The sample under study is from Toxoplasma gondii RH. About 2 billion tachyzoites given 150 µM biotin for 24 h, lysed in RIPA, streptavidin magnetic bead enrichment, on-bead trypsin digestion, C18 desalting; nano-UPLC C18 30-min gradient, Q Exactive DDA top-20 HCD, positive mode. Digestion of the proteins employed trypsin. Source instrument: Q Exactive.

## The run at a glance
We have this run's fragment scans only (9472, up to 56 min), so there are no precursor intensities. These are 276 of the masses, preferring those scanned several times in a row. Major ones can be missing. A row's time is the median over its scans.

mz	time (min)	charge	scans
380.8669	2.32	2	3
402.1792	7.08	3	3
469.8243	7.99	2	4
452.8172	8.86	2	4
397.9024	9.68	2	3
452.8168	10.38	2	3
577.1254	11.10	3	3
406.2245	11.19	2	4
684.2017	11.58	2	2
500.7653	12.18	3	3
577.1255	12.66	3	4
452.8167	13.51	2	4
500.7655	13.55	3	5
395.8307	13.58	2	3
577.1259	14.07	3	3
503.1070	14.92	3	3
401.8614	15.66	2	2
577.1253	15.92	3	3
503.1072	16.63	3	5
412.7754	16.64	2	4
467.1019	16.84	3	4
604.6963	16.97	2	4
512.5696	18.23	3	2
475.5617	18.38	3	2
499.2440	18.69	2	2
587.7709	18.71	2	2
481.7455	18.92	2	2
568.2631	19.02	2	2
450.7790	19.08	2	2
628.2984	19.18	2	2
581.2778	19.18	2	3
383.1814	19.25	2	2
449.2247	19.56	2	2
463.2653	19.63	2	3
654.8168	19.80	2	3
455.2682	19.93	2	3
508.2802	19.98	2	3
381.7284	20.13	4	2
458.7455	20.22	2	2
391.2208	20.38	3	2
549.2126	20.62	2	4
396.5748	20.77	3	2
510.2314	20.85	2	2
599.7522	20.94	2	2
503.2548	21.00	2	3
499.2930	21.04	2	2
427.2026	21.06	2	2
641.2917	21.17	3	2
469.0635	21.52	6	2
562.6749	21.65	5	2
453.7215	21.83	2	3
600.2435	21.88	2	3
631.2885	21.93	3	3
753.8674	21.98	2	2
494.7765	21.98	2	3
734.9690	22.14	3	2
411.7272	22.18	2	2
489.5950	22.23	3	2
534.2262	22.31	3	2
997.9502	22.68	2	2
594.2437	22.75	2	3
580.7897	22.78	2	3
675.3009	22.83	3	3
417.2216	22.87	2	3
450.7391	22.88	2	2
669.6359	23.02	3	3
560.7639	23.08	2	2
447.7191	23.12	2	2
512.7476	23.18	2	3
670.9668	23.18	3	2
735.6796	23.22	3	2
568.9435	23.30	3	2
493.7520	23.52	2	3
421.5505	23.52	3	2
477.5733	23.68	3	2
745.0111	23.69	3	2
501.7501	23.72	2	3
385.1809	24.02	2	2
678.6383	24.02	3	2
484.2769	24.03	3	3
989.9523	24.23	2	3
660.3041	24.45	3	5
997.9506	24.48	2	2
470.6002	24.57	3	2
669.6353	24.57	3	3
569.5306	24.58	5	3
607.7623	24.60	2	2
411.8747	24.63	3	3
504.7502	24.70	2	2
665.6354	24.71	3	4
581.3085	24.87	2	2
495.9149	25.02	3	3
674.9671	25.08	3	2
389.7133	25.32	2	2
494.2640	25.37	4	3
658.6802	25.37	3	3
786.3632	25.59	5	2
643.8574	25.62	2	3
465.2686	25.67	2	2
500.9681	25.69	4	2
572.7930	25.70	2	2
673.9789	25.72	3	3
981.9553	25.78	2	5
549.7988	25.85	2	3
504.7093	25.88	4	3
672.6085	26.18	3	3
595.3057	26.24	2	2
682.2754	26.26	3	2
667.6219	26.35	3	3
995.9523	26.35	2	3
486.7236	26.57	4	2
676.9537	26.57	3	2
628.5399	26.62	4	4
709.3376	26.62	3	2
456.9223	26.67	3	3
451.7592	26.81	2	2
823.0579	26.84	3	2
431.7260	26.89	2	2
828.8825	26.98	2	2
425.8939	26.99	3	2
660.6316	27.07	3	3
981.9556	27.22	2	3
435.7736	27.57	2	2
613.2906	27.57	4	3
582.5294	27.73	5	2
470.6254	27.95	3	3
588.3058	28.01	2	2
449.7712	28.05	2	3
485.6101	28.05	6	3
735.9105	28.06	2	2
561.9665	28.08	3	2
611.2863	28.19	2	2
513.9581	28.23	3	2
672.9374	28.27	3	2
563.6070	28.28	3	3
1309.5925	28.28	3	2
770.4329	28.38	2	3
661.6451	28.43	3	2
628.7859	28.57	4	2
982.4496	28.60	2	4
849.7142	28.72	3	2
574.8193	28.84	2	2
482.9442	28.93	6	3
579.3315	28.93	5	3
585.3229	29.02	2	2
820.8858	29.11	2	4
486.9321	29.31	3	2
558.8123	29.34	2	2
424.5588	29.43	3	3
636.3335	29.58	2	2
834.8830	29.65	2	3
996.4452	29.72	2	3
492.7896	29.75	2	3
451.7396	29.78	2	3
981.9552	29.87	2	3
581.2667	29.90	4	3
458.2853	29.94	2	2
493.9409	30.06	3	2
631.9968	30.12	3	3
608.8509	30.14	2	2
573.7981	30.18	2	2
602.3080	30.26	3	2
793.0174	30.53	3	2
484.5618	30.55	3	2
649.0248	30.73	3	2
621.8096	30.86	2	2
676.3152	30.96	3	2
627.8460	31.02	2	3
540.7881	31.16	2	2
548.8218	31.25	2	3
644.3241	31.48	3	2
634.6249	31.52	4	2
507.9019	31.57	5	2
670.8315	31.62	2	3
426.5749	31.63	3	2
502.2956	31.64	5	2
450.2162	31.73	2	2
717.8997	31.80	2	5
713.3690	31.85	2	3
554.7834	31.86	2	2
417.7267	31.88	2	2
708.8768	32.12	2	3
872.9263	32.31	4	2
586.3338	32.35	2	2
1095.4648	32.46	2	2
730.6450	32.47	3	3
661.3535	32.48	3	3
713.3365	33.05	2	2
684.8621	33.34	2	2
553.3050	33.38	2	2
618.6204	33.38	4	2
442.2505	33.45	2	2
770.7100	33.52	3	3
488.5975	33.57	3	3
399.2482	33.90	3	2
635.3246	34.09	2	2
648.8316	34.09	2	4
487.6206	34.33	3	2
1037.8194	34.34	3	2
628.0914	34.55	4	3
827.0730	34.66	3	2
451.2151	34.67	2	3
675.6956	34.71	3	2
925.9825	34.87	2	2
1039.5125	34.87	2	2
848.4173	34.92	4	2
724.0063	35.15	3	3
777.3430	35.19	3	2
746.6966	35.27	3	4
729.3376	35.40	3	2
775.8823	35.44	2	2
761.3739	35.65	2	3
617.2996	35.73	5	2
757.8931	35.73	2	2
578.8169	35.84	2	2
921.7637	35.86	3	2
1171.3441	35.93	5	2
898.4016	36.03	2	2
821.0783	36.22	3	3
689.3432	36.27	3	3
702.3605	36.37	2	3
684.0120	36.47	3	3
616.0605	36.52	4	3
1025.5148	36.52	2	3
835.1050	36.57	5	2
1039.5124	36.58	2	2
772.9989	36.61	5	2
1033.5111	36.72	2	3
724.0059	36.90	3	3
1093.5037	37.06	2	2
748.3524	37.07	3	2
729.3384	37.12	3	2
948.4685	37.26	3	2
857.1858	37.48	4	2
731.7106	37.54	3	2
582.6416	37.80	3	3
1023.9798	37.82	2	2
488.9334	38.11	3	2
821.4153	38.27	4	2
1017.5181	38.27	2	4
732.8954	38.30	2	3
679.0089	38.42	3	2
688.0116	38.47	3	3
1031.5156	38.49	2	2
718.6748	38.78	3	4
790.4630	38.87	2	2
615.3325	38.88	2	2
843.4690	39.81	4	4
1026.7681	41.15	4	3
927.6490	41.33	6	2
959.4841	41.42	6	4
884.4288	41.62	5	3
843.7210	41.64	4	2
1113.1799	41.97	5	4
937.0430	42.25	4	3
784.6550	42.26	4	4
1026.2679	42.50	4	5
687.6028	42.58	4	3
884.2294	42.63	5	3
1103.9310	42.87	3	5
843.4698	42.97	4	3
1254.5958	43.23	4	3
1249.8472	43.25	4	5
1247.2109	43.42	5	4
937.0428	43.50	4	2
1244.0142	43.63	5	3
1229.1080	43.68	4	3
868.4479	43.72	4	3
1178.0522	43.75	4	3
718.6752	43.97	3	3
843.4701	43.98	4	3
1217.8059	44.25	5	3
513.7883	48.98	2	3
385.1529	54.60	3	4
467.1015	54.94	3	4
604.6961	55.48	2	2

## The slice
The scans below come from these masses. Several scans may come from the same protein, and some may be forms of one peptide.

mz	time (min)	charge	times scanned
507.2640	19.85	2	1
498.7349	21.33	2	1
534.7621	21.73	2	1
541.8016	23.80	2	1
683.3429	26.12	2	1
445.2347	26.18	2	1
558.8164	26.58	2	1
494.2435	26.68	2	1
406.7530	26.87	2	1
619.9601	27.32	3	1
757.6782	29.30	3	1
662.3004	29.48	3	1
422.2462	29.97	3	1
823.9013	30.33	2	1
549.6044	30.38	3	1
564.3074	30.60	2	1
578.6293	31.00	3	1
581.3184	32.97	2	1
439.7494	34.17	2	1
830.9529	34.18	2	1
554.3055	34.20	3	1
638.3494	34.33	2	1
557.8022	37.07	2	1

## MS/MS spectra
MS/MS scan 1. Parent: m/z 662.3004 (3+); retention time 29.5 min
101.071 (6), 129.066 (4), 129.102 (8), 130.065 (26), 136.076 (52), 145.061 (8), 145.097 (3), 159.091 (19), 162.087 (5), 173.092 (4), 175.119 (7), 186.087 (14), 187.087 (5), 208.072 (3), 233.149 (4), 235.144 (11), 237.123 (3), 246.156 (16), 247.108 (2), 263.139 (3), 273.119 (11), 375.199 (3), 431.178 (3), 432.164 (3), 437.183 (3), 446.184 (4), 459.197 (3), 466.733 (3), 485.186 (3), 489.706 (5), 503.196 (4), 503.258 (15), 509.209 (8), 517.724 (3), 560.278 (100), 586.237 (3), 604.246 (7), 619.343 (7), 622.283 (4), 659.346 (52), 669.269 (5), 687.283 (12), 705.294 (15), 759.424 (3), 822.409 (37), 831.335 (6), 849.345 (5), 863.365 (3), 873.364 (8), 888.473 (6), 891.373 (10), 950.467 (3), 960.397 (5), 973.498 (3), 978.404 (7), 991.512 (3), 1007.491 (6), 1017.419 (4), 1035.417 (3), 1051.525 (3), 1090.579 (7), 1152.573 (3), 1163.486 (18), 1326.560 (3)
Identified fragments: -
Match: no reliable match

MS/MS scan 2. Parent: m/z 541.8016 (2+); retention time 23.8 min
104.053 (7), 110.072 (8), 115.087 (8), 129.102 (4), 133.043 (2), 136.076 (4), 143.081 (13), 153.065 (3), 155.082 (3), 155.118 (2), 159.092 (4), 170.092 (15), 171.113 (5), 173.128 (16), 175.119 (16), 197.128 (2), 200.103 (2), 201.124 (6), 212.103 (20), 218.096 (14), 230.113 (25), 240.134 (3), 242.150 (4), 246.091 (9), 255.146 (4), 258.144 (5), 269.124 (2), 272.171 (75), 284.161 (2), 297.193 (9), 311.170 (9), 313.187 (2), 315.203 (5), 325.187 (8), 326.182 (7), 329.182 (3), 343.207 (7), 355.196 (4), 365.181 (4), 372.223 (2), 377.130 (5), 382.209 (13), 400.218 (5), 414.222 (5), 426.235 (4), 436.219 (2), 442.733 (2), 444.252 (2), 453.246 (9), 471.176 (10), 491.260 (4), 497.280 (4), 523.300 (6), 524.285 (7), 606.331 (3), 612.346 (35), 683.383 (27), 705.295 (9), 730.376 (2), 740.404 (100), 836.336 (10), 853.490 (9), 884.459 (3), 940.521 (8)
Identified fragments: 175.12 [y1], 343.21 [y3], 444.25 [y4], 612.35 [y6], 683.38 [y7], 853.49 [y9], 940.52 [y10], 143.08 [b2], 230.11 [b3], 400.22 [b5], 326.18 [y3-NH3], 523.30 [y5-H2O], 497.28 [y11-H2O²⁺], 212.10 [b3-H2O], 325.19 [b4-H2O], 382.21 [b5-H2O], 453.25 [b6-H2O], 524.29 [b7-H2O], 115.09 [a2], 372.22 [a5], 171.11 [internal LG], 173.13 [internal SL-CO], 200.10 [internal GAA], 201.12 [internal SL], 240.13 [internal AAP], 242.15 [internal LGA], 258.14 [internal SLG], 313.19 [internal LGAA], 329.18 [internal ASLG]
Match: AASLGAAPTPAR, probability 98%
From: RNA helicase (BN1205_051370, B6KQ13)

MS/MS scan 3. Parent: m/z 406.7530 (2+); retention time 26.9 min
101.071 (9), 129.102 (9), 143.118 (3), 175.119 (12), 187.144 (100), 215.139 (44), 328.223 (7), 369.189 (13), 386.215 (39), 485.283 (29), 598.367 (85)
Identified fragments: 175.12 [y1], 386.22 [y3], 485.28 [y4], 598.37 [y5], 215.14 [b2], 328.22 [b3], 369.19 [y3-NH3], 187.14 [a2]
Match: TLLVPNR, probability 98%
From: Inner membrane complex protein 23 (IMC23, A0A0K2E2Y4)

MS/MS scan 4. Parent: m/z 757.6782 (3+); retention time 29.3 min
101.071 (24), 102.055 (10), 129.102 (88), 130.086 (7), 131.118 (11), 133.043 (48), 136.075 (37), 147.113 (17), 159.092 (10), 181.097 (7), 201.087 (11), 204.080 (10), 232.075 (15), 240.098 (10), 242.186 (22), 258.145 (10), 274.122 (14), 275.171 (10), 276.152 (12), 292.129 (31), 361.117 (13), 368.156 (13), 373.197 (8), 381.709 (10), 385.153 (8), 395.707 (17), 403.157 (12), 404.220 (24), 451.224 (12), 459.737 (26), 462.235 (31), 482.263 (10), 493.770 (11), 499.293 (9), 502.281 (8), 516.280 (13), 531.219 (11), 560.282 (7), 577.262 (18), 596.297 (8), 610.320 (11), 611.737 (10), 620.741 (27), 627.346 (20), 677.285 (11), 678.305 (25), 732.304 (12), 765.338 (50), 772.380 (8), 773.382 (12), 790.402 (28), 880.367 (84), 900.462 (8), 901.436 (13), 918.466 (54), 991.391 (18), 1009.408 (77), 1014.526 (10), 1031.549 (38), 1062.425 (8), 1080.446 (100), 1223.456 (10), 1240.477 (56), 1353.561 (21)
Identified fragments: 147.11 [y1], 276.15 [y2], 462.24 [y3], 577.26 [y4], 678.31 [y5], 765.34 [y6], 880.37 [y7], 1009.41 [y8], 1080.45 [y9], 1240.48 [y10], 620.74 [y10²⁺], 1353.56 [y11], 677.29 [y11²⁺], 242.19 [b2], 499.29 [b4], 627.35 [b5], 790.40 [b6], 395.71 [b6²⁺], 918.47 [b7], 459.74 [b7²⁺], 1031.55 [b8], 516.28 [b8²⁺], 596.30 [b9²⁺], 129.10 [y1-H2O], 130.09 [y1-NH3], 258.15 [y2-H2O], 991.39 [y8-H2O], 1062.43 [y9-H2O], 1223.46 [y10-NH3], 611.74 [y10-H2O²⁺], 732.30 [y12-H2O²⁺], 482.26 [b4-NH3], 610.32 [b5-NH3], 773.38 [b6-NH3], 900.46 [b7-H2O], 901.44 [b7-NH3], 451.22 [b7-NH3²⁺], 1014.53 [b8-NH3], 201.09 [internal AE], 204.08 [internal C[Carbamidomethyl]A-CO], 232.08 [internal C[Carbamidomethyl]A], 274.12 [internal LC[Carbamidomethyl]], 292.13 [internal QY], 361.12 [internal C[Carbamidomethyl]AE], 101.07 [imm(Q)], 102.06 [imm(E)], 133.04 [imm(C(cam))], 136.08 [imm(Y)], 159.09 [imm(W)]
Match: LKEQQYQLC[Carbamidomethyl]AEDSTDWEK, probability 99%
From: Inner membrane complex protein 23 (IMC23, A0A0K2E2Y4)

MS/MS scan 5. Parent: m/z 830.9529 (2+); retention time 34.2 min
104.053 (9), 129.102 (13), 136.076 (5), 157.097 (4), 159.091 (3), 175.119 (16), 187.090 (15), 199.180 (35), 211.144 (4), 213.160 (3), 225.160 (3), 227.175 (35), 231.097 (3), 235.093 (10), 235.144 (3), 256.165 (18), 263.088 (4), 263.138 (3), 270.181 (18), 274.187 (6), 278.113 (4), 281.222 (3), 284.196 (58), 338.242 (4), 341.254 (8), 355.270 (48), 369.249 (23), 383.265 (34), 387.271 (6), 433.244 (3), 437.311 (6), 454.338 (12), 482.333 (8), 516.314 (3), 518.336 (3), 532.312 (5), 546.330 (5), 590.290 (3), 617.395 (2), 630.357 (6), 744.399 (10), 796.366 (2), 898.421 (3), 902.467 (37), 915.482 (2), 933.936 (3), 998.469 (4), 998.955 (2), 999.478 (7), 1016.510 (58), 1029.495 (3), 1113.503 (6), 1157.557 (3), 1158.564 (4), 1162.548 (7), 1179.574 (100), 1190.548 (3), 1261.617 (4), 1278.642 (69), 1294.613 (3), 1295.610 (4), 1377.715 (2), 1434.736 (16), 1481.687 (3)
Identified fragments: 175.12 [y1], 274.19 [y2], 387.27 [y3], 516.31 [y4], 630.36 [y5], 744.40 [y6], 902.47 [y8], 1016.51 [y9], 1179.57 [y10], 590.29 [y10²⁺], 1278.64 [y11], 1377.72 [y12], 1434.74 [y13], 227.18 [b2], 284.20 [b3], 383.27 [b4], 482.33 [b5], 999.48 [y9-NH3], 1162.55 [y10-NH3], 1261.62 [y11-NH3], 199.18 [a2], 355.27 [a4], 454.34 [a5], 129.10 [internal GV-CO], 157.10 [internal GV], 213.16 [internal LV], 235.14 [internal VY-CO], 256.17 [internal GVV], 263.14 [internal VY], 270.18 [internal LGV], 278.11 [internal YN], 369.25 [internal LGVV], 136.08 [imm(Y)]
Match: LLGVVYNASNNELVR, probability 99%
From: 40S ribosomal protein S8 (BN1205_006420, B6KGK3)

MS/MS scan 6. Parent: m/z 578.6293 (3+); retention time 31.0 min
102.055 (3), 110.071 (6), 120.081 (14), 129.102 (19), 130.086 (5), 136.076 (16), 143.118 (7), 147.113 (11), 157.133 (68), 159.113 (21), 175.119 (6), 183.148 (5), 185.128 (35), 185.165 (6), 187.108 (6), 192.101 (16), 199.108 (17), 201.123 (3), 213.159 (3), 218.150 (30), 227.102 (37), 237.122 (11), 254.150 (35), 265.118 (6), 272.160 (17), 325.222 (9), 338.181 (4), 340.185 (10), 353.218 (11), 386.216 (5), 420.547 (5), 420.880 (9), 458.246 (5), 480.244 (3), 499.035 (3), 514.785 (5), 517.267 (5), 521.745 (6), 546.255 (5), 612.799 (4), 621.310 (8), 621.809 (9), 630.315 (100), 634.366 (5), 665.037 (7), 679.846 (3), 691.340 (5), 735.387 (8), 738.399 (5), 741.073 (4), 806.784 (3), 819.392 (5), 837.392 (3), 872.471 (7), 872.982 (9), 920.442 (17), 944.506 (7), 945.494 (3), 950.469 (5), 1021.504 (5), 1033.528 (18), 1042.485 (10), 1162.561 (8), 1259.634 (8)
Identified fragments: 147.11 [y1], 837.39 [y8], 950.47 [y9], 1021.50 [y10], 1259.63 [y12], 630.32 [y12²⁺], 735.39 [y14²⁺], 265.12 [b2], 621.81 [b12²⁺], 129.10 [y1-H2O], 130.09 [y1-NH3], 819.39 [y8-H2O], 621.31 [y12-H2O²⁺], 612.80 [b12-H2O²⁺], 237.12 [a2], 110.07 [imm(H)], 136.08 [imm(Y)]
Match: YTPITHALAC[Carbamidomethyl]GGMTLK, probability 90%
From: DEAD/DEAH box RNA helicase family protein (BN1205_070640, B9QLU2)

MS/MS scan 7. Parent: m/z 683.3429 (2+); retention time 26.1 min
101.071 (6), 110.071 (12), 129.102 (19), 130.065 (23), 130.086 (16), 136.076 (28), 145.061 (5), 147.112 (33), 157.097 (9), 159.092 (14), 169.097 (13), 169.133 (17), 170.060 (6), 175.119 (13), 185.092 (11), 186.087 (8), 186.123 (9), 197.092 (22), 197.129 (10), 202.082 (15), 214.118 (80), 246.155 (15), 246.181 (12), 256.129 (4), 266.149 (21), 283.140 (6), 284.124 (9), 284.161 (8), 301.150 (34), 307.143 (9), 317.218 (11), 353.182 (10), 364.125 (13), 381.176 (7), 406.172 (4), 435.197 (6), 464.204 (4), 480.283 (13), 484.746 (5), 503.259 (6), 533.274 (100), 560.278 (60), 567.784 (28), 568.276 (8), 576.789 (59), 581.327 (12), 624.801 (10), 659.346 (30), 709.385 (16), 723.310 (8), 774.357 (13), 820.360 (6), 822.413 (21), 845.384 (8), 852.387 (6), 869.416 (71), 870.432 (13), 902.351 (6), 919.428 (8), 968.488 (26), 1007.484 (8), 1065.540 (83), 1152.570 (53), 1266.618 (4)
Identified fragments: 147.11 [y1], 246.18 [y2], 317.22 [y3], 480.28 [y4], 581.33 [y5], 709.39 [y6], 869.42 [y7], 968.49 [y8], 484.75 [y8²⁺], 1065.54 [y9], 533.27 [y9²⁺], 1152.57 [y10], 576.79 [y10²⁺], 1266.62 [y11], 214.12 [b2], 301.15 [b3], 129.10 [y1-H2O], 130.09 [y1-NH3], 852.39 [y7-NH3], 567.78 [y10-H2O²⁺], 568.28 [y10-NH3²⁺], 624.80 [y11-H2O²⁺], 197.09 [b2-NH3], 283.14 [b3-H2O], 284.12 [b3-NH3], 381.18 [b4-NH3], 186.12 [a2], 157.10 [internal SP-CO], 169.13 [internal PV-CO], 185.09 [internal SP], 197.13 [internal PV], 202.08 [internal NS], 266.15 [internal SPV-H2O], 284.16 [internal SPV], 101.07 [imm(Q)], 136.08 [imm(Y)]
Match: VNSPVC[Carbamidomethyl]QTYAVK, probability 99%
From: DNA sliding clamp PCNA (BN1205_004340, B9PPR0)

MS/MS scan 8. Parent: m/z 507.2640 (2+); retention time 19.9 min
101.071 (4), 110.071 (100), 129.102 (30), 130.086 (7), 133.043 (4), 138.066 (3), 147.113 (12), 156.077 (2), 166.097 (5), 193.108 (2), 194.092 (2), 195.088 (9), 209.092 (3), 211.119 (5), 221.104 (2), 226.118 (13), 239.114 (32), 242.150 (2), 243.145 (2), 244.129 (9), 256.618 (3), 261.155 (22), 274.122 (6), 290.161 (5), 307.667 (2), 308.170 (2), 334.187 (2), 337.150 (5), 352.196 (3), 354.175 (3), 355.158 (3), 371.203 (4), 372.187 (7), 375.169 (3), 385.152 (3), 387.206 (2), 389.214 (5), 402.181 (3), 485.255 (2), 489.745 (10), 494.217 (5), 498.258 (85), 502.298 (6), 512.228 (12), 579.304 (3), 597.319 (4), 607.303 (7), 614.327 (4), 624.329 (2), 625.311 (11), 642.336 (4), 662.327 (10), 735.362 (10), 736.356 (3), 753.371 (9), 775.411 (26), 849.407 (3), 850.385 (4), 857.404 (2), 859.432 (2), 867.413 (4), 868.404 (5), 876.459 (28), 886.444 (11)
Identified fragments: 147.11 [y1], 261.16 [y2], 389.21 [y3], 502.30 [y4], 662.33 [y5], 775.41 [y6], 876.46 [y7], 239.11 [b2], 352.20 [b3], 512.23 [b4], 256.62 [b4²⁺], 625.31 [b5], 753.37 [b6], 867.41 [b7], 129.10 [y1-H2O], 130.09 [y1-NH3], 243.15 [y2-H2O], 244.13 [y2-NH3], 371.20 [y3-H2O], 372.19 [y3-NH3], 859.43 [y7-NH3], 221.10 [b2-H2O], 334.19 [b3-H2O], 494.22 [b4-H2O], 607.30 [b5-H2O], 735.36 [b6-H2O], 849.41 [b7-H2O], 850.39 [b7-NH3], 211.12 [a2], 597.32 [a5], 498.26 [parent-H2O²⁺], 242.15 [internal LQ], 274.12 [internal LC[Carbamidomethyl]], 375.17 [internal TLC[Carbamidomethyl]], 387.21 [internal LC[Carbamidomethyl]L], 402.18 [internal C[Carbamidomethyl]LQ], 101.07 [imm(Q)], 110.07 [imm(H)], 133.04 [imm(C(cam))]
Match: HTLC[Carbamidomethyl]LQNK, probability 99%
From: 40S ribosomal protein S8 (BN1205_006420, B6KGK3)

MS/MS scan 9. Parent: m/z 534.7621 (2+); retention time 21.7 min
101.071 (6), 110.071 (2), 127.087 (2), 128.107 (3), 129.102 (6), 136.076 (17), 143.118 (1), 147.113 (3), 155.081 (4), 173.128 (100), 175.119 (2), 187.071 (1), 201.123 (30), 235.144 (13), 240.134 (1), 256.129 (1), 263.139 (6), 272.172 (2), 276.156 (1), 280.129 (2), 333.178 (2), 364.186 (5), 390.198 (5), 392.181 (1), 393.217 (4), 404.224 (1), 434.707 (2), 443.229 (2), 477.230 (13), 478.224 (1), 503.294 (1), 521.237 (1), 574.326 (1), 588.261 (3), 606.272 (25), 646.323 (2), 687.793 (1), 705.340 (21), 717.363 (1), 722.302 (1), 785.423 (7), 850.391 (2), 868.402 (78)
Identified fragments: 147.11 [y1], 276.16 [y2], 333.18 [y3], 390.20 [y4], 477.23 [y5], 606.27 [y6], 705.34 [y7], 868.40 [y8], 434.71 [y8²⁺], 201.12 [b2], 364.19 [b3], 129.10 [y1-H2O], 588.26 [y6-H2O], 850.39 [y8-H2O], 173.13 [a2], 187.07 [internal GE], 235.14 [internal VY-CO], 263.14 [internal VY], 392.18 [internal YVE], 136.08 [imm(Y)]
Match: TVYVESGGEK, probability 99%
From: Peptidase S15, putative (BN1205_071200, B9PQG3)

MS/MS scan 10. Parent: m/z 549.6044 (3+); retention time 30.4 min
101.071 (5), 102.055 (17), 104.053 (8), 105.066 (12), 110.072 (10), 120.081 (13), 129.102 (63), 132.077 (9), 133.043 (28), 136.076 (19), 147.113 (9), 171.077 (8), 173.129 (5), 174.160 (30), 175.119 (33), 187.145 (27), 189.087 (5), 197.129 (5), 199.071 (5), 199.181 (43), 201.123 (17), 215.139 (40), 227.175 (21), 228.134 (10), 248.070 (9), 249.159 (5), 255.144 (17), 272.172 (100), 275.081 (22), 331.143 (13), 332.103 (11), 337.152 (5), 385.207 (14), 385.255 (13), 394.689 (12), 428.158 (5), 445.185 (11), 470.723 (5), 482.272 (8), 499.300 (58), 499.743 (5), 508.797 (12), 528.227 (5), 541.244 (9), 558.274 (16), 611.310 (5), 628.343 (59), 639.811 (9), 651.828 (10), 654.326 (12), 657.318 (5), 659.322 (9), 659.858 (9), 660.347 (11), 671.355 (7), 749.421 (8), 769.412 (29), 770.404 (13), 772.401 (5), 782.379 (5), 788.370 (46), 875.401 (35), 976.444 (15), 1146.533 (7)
Identified fragments: 175.12 [y1], 272.17 [y2], 385.26 [y3], 499.30 [y4], 628.34 [y5], 788.37 [y6], 394.69 [y6²⁺], 875.40 [y7], 976.44 [y8], 227.18 [b2], 558.27 [b5], 671.36 [b6], 772.40 [b7], 255.14 [y2-NH3], 482.27 [y4-NH3], 611.31 [y5-NH3], 541.24 [b5-NH3], 654.33 [b6-NH3], 199.18 [a2], 171.08 [internal TS-H2O], 187.15 [internal LT-CO], 189.09 [internal TS], 197.13 [internal LT-H2O], 215.14 [internal LT], 228.13 [internal LN], 248.07 [internal SC[Carbamidomethyl]], 275.08 [internal NC[Carbamidomethyl]], 331.14 [internal C[Carbamidomethyl]GL], 332.10 [internal NC[Carbamidomethyl]G], 445.19 [internal LNC[Carbamidomethyl]G], 102.06 [imm(E)], 133.04 [imm(C(cam))]
Match: ILNC[Carbamidomethyl]GLTSC[Carbamidomethyl]ENIPR, probability 99%
From: Inner membrane complex protein 23 (IMC23, A0A0K2E2Y4)

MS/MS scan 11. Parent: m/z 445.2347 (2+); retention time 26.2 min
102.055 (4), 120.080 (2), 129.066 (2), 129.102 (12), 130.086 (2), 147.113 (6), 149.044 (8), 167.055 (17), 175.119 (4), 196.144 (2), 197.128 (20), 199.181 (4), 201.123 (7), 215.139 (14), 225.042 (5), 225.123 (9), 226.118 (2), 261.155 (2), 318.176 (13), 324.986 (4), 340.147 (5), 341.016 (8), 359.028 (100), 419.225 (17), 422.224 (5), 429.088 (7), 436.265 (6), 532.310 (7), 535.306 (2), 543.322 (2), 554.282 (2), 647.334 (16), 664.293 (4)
Identified fragments: 147.11 [y1], 261.16 [y2], 318.18 [y3], 419.23 [y4], 532.31 [y5], 647.33 [y6], 129.10 [y1-H2O], 130.09 [y1-NH3], 225.12 [b2-H2O], 340.15 [b3-H2O], 554.28 [b5-H2O], 102.06 [a1], 215.14 [a2]
Match: ELDLTGNK, probability 99%
From: Inner membrane complex protein 23 (IMC23, A0A0K2E2Y4)

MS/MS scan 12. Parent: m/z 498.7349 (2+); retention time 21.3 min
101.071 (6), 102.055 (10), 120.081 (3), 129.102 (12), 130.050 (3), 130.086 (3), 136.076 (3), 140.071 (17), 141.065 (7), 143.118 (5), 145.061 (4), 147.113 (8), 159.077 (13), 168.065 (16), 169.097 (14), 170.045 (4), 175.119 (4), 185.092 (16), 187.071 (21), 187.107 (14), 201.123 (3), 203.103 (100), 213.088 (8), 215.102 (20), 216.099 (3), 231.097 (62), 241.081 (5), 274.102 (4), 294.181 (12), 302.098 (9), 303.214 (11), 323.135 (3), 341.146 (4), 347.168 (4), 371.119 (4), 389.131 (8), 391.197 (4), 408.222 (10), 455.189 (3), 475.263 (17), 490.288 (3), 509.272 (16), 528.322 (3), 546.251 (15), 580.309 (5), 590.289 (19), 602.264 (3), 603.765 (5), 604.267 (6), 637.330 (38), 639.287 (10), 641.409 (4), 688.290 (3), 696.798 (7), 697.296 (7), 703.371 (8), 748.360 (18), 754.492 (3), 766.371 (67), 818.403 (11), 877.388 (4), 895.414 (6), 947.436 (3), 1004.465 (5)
Identified fragments: 147.11 [y1], 294.18 [y2], 408.22 [y3], 509.27 [y4], 580.31 [y5], 637.33 [y6], 766.37 [y7], 895.41 [y8], 231.10 [b2], 129.10 [y1-H2O], 130.09 [y1-NH3], 391.20 [y3-NH3], 748.36 [y7-H2O], 213.09 [b2-H2O], 203.10 [a2], 159.08 [internal EG-CO], 187.07 [internal EG], 216.10 [internal TN], 102.06 [imm(E)], 120.08 [imm(F)]
Match: TEEGATNFK, probability 99%
From: Inner membrane complex protein 23 (IMC23, A0A0K2E2Y4)
Apparently also in the isolation window: VDADSGEDIDGDRK [z=3] - 215.10 [b2], 303.21 [y2], 475.26 [y4], 590.29 [y5], 703.37 [y6], 818.40 [y7], 947.44 [y8], 1004.47 [y9]

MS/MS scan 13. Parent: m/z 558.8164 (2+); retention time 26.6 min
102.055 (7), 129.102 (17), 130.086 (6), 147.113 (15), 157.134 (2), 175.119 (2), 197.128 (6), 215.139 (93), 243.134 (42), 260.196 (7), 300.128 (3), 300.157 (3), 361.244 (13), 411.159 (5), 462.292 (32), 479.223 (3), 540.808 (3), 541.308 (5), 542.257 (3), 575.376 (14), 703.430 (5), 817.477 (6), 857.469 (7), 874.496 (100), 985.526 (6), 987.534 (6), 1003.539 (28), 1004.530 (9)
Identified fragments: 147.11 [y1], 260.20 [y2], 361.24 [y3], 462.29 [y4], 575.38 [y5], 703.43 [y6], 817.48 [y7], 874.50 [y8], 1003.54 [y9], 243.13 [b2], 300.16 [b3], 542.26 [b5], 129.10 [y1-H2O], 130.09 [y1-NH3], 857.47 [y8-NH3], 985.53 [y9-H2O], 215.14 [a2], 300.13 [internal GNQ], 102.06 [imm(E)]
Match: LEGNQITTLK, probability 99%
From: Inner membrane complex protein 23 (IMC23, A0A0K2E2Y4)

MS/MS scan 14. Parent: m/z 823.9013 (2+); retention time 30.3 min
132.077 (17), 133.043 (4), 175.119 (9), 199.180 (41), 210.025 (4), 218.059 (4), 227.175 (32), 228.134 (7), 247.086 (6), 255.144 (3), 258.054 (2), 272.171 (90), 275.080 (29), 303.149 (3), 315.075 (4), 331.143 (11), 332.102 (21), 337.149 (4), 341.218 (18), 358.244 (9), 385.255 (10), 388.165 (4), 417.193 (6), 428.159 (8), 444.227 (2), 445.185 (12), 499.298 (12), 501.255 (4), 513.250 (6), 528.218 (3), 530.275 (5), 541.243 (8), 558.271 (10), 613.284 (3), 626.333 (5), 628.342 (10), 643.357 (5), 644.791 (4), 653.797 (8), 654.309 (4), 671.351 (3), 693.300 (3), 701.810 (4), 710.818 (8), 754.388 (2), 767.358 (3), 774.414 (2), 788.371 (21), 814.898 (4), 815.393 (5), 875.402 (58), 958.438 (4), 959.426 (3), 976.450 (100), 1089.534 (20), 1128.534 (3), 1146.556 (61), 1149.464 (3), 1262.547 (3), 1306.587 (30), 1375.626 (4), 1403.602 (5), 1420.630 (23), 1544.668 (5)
Same neutral mass as scan 10, at another charge and at about the same time. Recurring here: that scan's y1, y2, y3, y4, y5, y6, y7 and y8.
Identified fragments: 175.12 [y1], 272.17 [y2], 385.26 [y3], 499.30 [y4], 628.34 [y5], 788.37 [y6], 875.40 [y7], 976.45 [y8], 1089.53 [y9], 1146.56 [y10], 1306.59 [y11], 653.80 [y11²⁺], 1420.63 [y12], 710.82 [y12²⁺], 767.36 [y13²⁺], 227.18 [b2], 341.22 [b3], 558.27 [b5], 671.35 [b6], 1262.55 [b11], 1375.63 [b12], 255.14 [y2-NH3], 958.44 [y8-H2O], 959.43 [y8-NH3], 644.79 [y11-H2O²⁺], 1403.60 [y12-NH3], 701.81 [y12-H2O²⁺], 541.24 [b5-NH3], 754.39 [b7-H2O], 199.18 [a2], 530.28 [a5], 643.36 [a6], 814.90 [parent-H2O²⁺], 815.39 [parent-NH3²⁺], 218.06 [internal C[Carbamidomethyl]G], 228.13 [internal LN], 247.09 [internal NC[Carbamidomethyl]-CO], 275.08 [internal NC[Carbamidomethyl]], 331.14 [internal C[Carbamidomethyl]GL], 332.10 [internal NC[Carbamidomethyl]G], 388.17 [internal LNC[Carbamidomethyl]], 445.19 [internal LNC[Carbamidomethyl]G], 133.04 [imm(C(cam))]
Match: ILNC[Carbamidomethyl]GLTSC[Carbamidomethyl]ENIPR, probability 99%
From: Inner membrane complex protein 23 (IMC23, A0A0K2E2Y4)

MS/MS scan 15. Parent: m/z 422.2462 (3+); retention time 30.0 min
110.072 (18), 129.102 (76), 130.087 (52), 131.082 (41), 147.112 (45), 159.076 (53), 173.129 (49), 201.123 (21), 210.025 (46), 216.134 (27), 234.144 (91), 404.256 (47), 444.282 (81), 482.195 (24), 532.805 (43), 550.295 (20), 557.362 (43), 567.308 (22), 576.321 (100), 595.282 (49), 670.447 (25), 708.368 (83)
Identified fragments: 147.11 [y1], 234.14 [y2], 444.28 [y4], 557.36 [y5], 670.45 [y6], 404.26 [y7²⁺], 532.81 [y10²⁺], 576.32 [y11²⁺], 201.12 [b2], 595.28 [b6], 708.37 [b7], 129.10 [y1-H2O], 130.09 [y1-NH3], 216.13 [y2-H2O], 173.13 [a2], 131.08 [internal SA-CO], 159.08 [internal SA], 110.07 [imm(H)]
Match: ISAADHLLPLSK, probability 99%
From: Inner membrane complex protein 23 (IMC23, A0A0K2E2Y4)

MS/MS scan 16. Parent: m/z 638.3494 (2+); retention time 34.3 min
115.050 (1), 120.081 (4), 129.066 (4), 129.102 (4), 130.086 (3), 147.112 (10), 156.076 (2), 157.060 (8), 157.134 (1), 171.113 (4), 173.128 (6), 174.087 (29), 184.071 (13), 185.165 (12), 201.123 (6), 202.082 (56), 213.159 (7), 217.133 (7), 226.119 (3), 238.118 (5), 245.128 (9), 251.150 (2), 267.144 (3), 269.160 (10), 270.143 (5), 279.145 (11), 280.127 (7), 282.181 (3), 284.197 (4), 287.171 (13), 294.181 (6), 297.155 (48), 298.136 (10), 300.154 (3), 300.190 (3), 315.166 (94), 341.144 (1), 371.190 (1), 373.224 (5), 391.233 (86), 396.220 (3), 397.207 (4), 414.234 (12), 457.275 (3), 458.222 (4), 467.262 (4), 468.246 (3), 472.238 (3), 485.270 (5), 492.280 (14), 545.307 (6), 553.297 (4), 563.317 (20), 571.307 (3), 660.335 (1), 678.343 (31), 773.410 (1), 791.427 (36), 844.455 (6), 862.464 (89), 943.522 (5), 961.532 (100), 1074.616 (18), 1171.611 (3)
Identified fragments: 147.11 [y1], 294.18 [y2], 391.23 [y3], 492.28 [y4], 563.32 [y5], 678.34 [y6], 791.43 [y7], 396.22 [y7²⁺], 862.46 [y8], 961.53 [y9], 1074.62 [y10], 202.08 [b2], 315.17 [b3], 414.23 [b4], 485.27 [b5], 129.10 [y1-H2O], 130.09 [y1-NH3], 373.22 [y3-H2O], 545.31 [y5-H2O], 660.34 [y6-H2O], 773.41 [y7-H2O], 844.46 [y8-H2O], 943.52 [y9-H2O], 184.07 [b2-H2O], 297.16 [b3-H2O], 298.14 [b3-NH3], 397.21 [b4-NH3], 467.26 [b5-H2O], 468.25 [b5-NH3], 174.09 [a2], 287.17 [a3], 457.28 [a5], 171.11 [internal VA], 173.13 [internal SI-CO], 185.17 [internal IV-CO], 201.12 [internal SI], 213.16 [internal IV], 217.13 [internal PF-CO], 245.13 [internal PF], 270.14 [internal ATP], 282.18 [internal SIV-H2O], 284.20 [internal IVA], 300.15 [internal AID], 300.19 [internal SIV], 371.19 [internal AIDA], 120.08 [imm(F)]
Match: NSIVAIDATPFK, probability 99%
From: 40S ribosomal protein S8 (BN1205_006420, B6KGK3)

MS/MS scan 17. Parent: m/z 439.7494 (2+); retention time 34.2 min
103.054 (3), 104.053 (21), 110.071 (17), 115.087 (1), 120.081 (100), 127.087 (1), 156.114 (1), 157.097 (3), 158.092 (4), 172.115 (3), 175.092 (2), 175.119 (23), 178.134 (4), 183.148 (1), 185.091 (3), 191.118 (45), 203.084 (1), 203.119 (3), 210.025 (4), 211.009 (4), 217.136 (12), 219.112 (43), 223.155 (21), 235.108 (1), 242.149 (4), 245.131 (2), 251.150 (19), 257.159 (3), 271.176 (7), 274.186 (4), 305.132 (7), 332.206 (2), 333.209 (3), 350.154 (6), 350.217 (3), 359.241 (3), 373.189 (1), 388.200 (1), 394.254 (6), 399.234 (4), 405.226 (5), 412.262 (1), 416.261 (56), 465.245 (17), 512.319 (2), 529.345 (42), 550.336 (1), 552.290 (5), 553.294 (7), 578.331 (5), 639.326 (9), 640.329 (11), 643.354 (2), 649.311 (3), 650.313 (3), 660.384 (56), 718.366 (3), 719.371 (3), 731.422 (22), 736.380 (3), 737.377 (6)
Identified fragments: 175.12 [y1], 359.24 [y3], 416.26 [y4], 529.35 [y5], 660.38 [y6], 731.42 [y7], 219.11 [b2], 350.15 [b3], 158.09 [y1-NH3], 271.18 [y2-NH3], 399.23 [y4-NH3], 512.32 [y5-NH3], 643.35 [y6-NH3], 191.12 [a2], 175.09 [internal AM-CO], 203.08 [internal AM], 217.14 [internal ML-CO], 242.15 [internal LGA], 245.13 [internal ML], 373.19 [internal AMLG], 104.05 [imm(M)], 120.08 [imm(F)]
Match: FAMLGALR, probability 99%
From: Inner membrane complex protein 23 (IMC23, A0A0K2E2Y4)
Apparently also in the isolation window: HIVDIPSFMVR [z=3] - 251.15 [b2], 274.19 [y2], 350.22 [b3], 405.23 [y3], 465.25 [b4], 578.33 [b5], 639.33 [y5], 736.38 [y6]

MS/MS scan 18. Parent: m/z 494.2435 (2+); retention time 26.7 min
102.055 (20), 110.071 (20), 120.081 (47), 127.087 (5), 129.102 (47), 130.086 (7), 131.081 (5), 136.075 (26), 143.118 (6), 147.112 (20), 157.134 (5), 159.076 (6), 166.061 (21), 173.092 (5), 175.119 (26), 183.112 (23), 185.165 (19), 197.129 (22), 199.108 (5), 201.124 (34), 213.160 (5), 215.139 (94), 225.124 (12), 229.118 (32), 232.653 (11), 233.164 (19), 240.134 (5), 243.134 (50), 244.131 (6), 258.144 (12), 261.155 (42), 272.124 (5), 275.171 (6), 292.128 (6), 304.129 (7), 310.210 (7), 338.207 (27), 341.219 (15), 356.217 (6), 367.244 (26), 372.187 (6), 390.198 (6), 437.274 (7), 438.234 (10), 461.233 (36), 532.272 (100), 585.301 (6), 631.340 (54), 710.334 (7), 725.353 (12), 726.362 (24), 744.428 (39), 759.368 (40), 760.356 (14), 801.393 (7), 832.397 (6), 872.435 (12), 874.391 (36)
Identified fragments: 147.11 [y1], 275.17 [y2], 438.23 [y3], 585.30 [y4], 759.37 [y6], 874.39 [y7], 229.12 [b2], 129.10 [y1-H2O], 130.09 [y1-NH3], 258.14 [y2-NH3], 201.12 [a2], 120.08 [imm(F)], 136.08 [imm(Y)]
Match: LDSSFYQK, probability 98%
From: RNA helicase (BN1205_051370, B6KQ13)
Apparently also in the isolation window: ELLVAAENK [z=2] - 243.13 [b2], 261.16 [y2], 356.22 [b3], 390.20 [y3], 461.23 [y4], 532.27 [y5], 631.34 [y6], 744.43 [y7]

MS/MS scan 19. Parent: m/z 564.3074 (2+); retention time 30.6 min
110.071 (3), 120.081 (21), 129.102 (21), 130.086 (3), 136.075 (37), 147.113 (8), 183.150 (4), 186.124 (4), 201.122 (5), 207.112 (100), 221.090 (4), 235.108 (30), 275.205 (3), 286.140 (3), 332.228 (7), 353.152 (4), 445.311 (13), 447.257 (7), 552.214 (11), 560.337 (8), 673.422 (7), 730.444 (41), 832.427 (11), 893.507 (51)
Identified fragments: 147.11 [y1], 275.21 [y2], 332.23 [y3], 445.31 [y4], 560.34 [y5], 673.42 [y6], 730.44 [y7], 893.51 [y8], 447.26 [y8²⁺], 235.11 [b2], 129.10 [y1-H2O], 130.09 [y1-NH3], 207.11 [a2], 186.12 [internal GK], 221.09 [internal YG], 286.14 [internal GLD], 120.08 [imm(F)], 136.08 [imm(Y)]
Match: SFYGLDLGKK, probability 99%
From: 40S ribosomal protein S8 (BN1205_006420, B6KGK3)

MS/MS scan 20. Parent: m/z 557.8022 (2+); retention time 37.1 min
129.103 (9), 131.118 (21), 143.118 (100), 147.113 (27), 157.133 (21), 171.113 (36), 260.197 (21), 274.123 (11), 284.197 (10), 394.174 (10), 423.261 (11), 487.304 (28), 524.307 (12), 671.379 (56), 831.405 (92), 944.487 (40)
Identified fragments: 147.11 [y1], 260.20 [y2], 423.26 [y3], 524.31 [y4], 671.38 [y5], 831.41 [y6], 944.49 [y7], 171.11 [b2], 284.20 [b3], 129.10 [y1-H2O], 143.12 [a2], 274.12 [internal LC[Carbamidomethyl]]
Match: GLLC[Carbamidomethyl]FTYLK, probability 99%
From: Inner membrane complex protein 23 (IMC23, A0A0K2E2Y4)

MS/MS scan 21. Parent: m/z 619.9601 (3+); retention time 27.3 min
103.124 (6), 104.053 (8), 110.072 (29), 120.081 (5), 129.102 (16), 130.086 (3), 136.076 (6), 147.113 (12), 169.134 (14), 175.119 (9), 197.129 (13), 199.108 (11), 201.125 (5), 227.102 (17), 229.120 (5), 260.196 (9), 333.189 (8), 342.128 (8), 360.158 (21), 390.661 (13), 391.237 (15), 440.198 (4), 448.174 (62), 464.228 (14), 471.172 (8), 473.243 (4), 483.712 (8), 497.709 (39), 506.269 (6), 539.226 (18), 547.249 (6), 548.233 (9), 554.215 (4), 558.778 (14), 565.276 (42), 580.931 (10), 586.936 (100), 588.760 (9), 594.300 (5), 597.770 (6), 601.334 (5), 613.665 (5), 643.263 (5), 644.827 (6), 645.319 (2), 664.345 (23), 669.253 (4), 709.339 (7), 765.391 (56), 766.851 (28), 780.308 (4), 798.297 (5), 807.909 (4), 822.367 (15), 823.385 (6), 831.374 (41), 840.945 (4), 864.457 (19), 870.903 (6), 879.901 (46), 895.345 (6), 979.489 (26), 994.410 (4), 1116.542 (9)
Identified fragments: 175.12 [y1], 333.19 [y3], 464.23 [y4], 565.28 [y5], 664.35 [y6], 765.39 [y7], 864.46 [y8], 979.49 [y9], 1116.54 [y10], 558.78 [y10²⁺], 594.30 [y11²⁺], 644.83 [y12²⁺], 709.34 [y13²⁺], 766.85 [y14²⁺], 831.37 [y15²⁺], 879.90 [y16²⁺], 586.94 [y16³⁺], 197.13 [b2], 440.20 [b8²⁺], 994.41 [b9], 497.71 [b9²⁺], 547.25 [b10²⁺], 597.77 [b11²⁺], 822.37 [y15-H2O²⁺], 870.90 [y16-H2O²⁺], 588.76 [b11-H2O²⁺], 169.13 [a2], 199.11 [internal PE-CO], 201.13 [internal VT], 227.10 [internal PE], 342.13 [internal PED], 471.17 [internal PEDE], 104.05 [imm(M)], 110.07 [imm(H)]
Match: VPEDETAHDVTVTMSAR, probability 99%
From: DNA sliding clamp PCNA (BN1205_004340, B9PPR0)

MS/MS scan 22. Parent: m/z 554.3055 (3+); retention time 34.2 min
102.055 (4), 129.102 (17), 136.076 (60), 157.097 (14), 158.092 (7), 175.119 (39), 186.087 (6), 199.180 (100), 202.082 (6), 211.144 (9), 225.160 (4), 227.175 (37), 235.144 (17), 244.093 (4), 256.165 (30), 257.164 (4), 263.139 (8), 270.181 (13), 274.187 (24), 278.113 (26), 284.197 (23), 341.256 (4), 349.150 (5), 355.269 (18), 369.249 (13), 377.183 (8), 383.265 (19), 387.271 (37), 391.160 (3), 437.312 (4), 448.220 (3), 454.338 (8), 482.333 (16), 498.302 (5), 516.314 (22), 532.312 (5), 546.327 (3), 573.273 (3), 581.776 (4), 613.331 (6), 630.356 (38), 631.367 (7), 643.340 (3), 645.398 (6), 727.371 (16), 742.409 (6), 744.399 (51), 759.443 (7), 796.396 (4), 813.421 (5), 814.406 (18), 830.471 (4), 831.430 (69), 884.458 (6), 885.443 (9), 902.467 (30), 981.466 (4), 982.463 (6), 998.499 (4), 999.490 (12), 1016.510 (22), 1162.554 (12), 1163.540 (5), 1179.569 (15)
The same neutral mass as scan 5, in a different charge state and at about the same time. Recurring here: scan 5's y2, y3, y4, y5, y6, y8, y9 and y10.
Identified fragments: 175.12 [y1], 274.19 [y2], 387.27 [y3], 516.31 [y4], 630.36 [y5], 744.40 [y6], 831.43 [y7], 902.47 [y8], 1016.51 [y9], 1179.57 [y10], 227.18 [b2], 284.20 [b3], 383.27 [b4], 482.33 [b5], 645.40 [b6], 759.44 [b7], 830.47 [b8], 158.09 [y1-NH3], 257.16 [y2-NH3], 498.30 [y4-H2O], 613.33 [y5-NH3], 727.37 [y6-NH3], 813.42 [y7-H2O], 814.41 [y7-NH3], 884.46 [y8-H2O], 885.44 [y8-NH3], 998.50 [y9-H2O], 999.49 [y9-NH3], 1162.55 [y10-NH3], 581.78 [y10-NH3²⁺], 742.41 [b7-NH3], 199.18 [a2], 355.27 [a4], 454.34 [a5], 129.10 [internal GV-CO], 157.10 [internal GV], 186.09 [internal NA], 202.08 [internal SN], 235.14 [internal VY-CO], 244.09 [internal NE], 256.17 [internal GVV], 263.14 [internal VY], 270.18 [internal LGV], 278.11 [internal YN], 349.15 [internal YNA], 369.25 [internal LGVV], 377.18 [internal VYN], 448.22 [internal VYNA], 102.06 [imm(E)], 136.08 [imm(Y)]
Match: LLGVVYNASNNELVR, probability 99%
From: 40S ribosomal protein S8 (BN1205_006420, B6KGK3)

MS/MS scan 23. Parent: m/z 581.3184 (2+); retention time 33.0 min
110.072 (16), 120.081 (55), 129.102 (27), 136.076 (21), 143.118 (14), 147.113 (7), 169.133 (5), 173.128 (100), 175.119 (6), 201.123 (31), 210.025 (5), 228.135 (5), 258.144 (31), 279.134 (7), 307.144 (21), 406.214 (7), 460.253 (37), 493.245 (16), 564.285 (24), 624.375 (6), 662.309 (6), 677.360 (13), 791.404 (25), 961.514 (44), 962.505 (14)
Identified fragments: 147.11 [y1], 307.14 [y2], 406.21 [y3], 493.25 [y4], 564.29 [y5], 677.36 [y6], 791.40 [y7], 961.51 [y9], 201.12 [b2], 258.14 [b3], 129.10 [y1-H2O], 173.13 [a2], 228.14 [internal LN]
Match: SLGLNLASVC[Carbamidomethyl]K, probability 99%
From: DNA sliding clamp PCNA (BN1205_004340, B9PPR0)

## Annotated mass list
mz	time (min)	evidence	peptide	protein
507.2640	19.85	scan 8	HTLC[Carbamidomethyl]LQNK	40S ribosomal protein S8 (B6KGK3)
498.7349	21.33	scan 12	TEEGATNFK	IMC23
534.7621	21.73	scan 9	TVYVESGGEK	Peptidase S15, putative (B9PQG3)
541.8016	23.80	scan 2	AASLGAAPTPAR	RNA helicase (B6KQ13)
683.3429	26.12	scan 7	VNSPVC[Carbamidomethyl]QTYAVK	DNA sliding clamp PCNA (B9PPR0)
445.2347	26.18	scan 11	ELDLTGNK	IMC23
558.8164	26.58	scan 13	LEGNQITTLK	IMC23
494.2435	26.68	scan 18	LDSSFYQK	RNA helicase (B6KQ13)
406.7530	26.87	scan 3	TLLVPNR	IMC23
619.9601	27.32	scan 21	VPEDETAHDVTVTMSAR	DNA sliding clamp PCNA (B9PPR0)
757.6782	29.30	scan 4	LKEQQYQLC[Carbamidomethyl]AEDSTDWEK	IMC23
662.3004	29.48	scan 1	unknown	-
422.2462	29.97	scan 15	ISAADHLLPLSK	IMC23
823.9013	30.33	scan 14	ILNC[Carbamidomethyl]GLTSC[Carbamidomethyl]ENIPR	IMC23
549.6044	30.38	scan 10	ILNC[Carbamidomethyl]GLTSC[Carbamidomethyl]ENIPR	IMC23
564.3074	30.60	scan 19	SFYGLDLGKK	40S ribosomal protein S8 (B6KGK3)
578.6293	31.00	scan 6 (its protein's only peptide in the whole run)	YTPITHALAC[Carbamidomethyl]GGMTLK	DEAD/DEAH box RNA helicase family protein (B9QLU2) (rests on one peptide)
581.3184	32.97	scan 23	SLGLNLASVC[Carbamidomethyl]K	DNA sliding clamp PCNA (B9PPR0)
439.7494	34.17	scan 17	FAMLGALR	IMC23
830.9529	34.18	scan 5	LLGVVYNASNNELVR	40S ribosomal protein S8 (B6KGK3)
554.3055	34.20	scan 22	LLGVVYNASNNELVR	40S ribosomal protein S8 (B6KGK3)
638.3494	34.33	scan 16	NSIVAIDATPFK	40S ribosomal protein S8 (B6KGK3)
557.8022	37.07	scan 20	GLLC[Carbamidomethyl]FTYLK	IMC23

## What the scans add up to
- Scans 2 and 18: 2 peptides of RNA helicase (BN1205_051370, B6KQ13). These scans cover residues 368-379 and 387-394 of its 602 residues.
- Scans 3, 4, 10, 11, 12, 13, 14, 15, 17 and 20: 9 peptides of Inner membrane complex protein 23 (IMC23, A0A0K2E2Y4). These scans cover residues 87-93, 103-111, 121-138, 199-212, 218-225, 231-239, 243-252, 294-305 and 326-333 of its 338 residues.
- Scans 5, 8, 16, 19 and 22: 4 peptides of 40S ribosomal protein S8 (BN1205_006420, B6KGK3). These scans cover residues 78-92, 99-110, 115-124 and 139-146 of its 205 residues.
- Scans 7, 21 and 23: 3 peptides of DNA sliding clamp PCNA (BN1205_004340, B9PPR0). These scans cover residues 67-77, 128-144 and 201-212 of its 317 residues.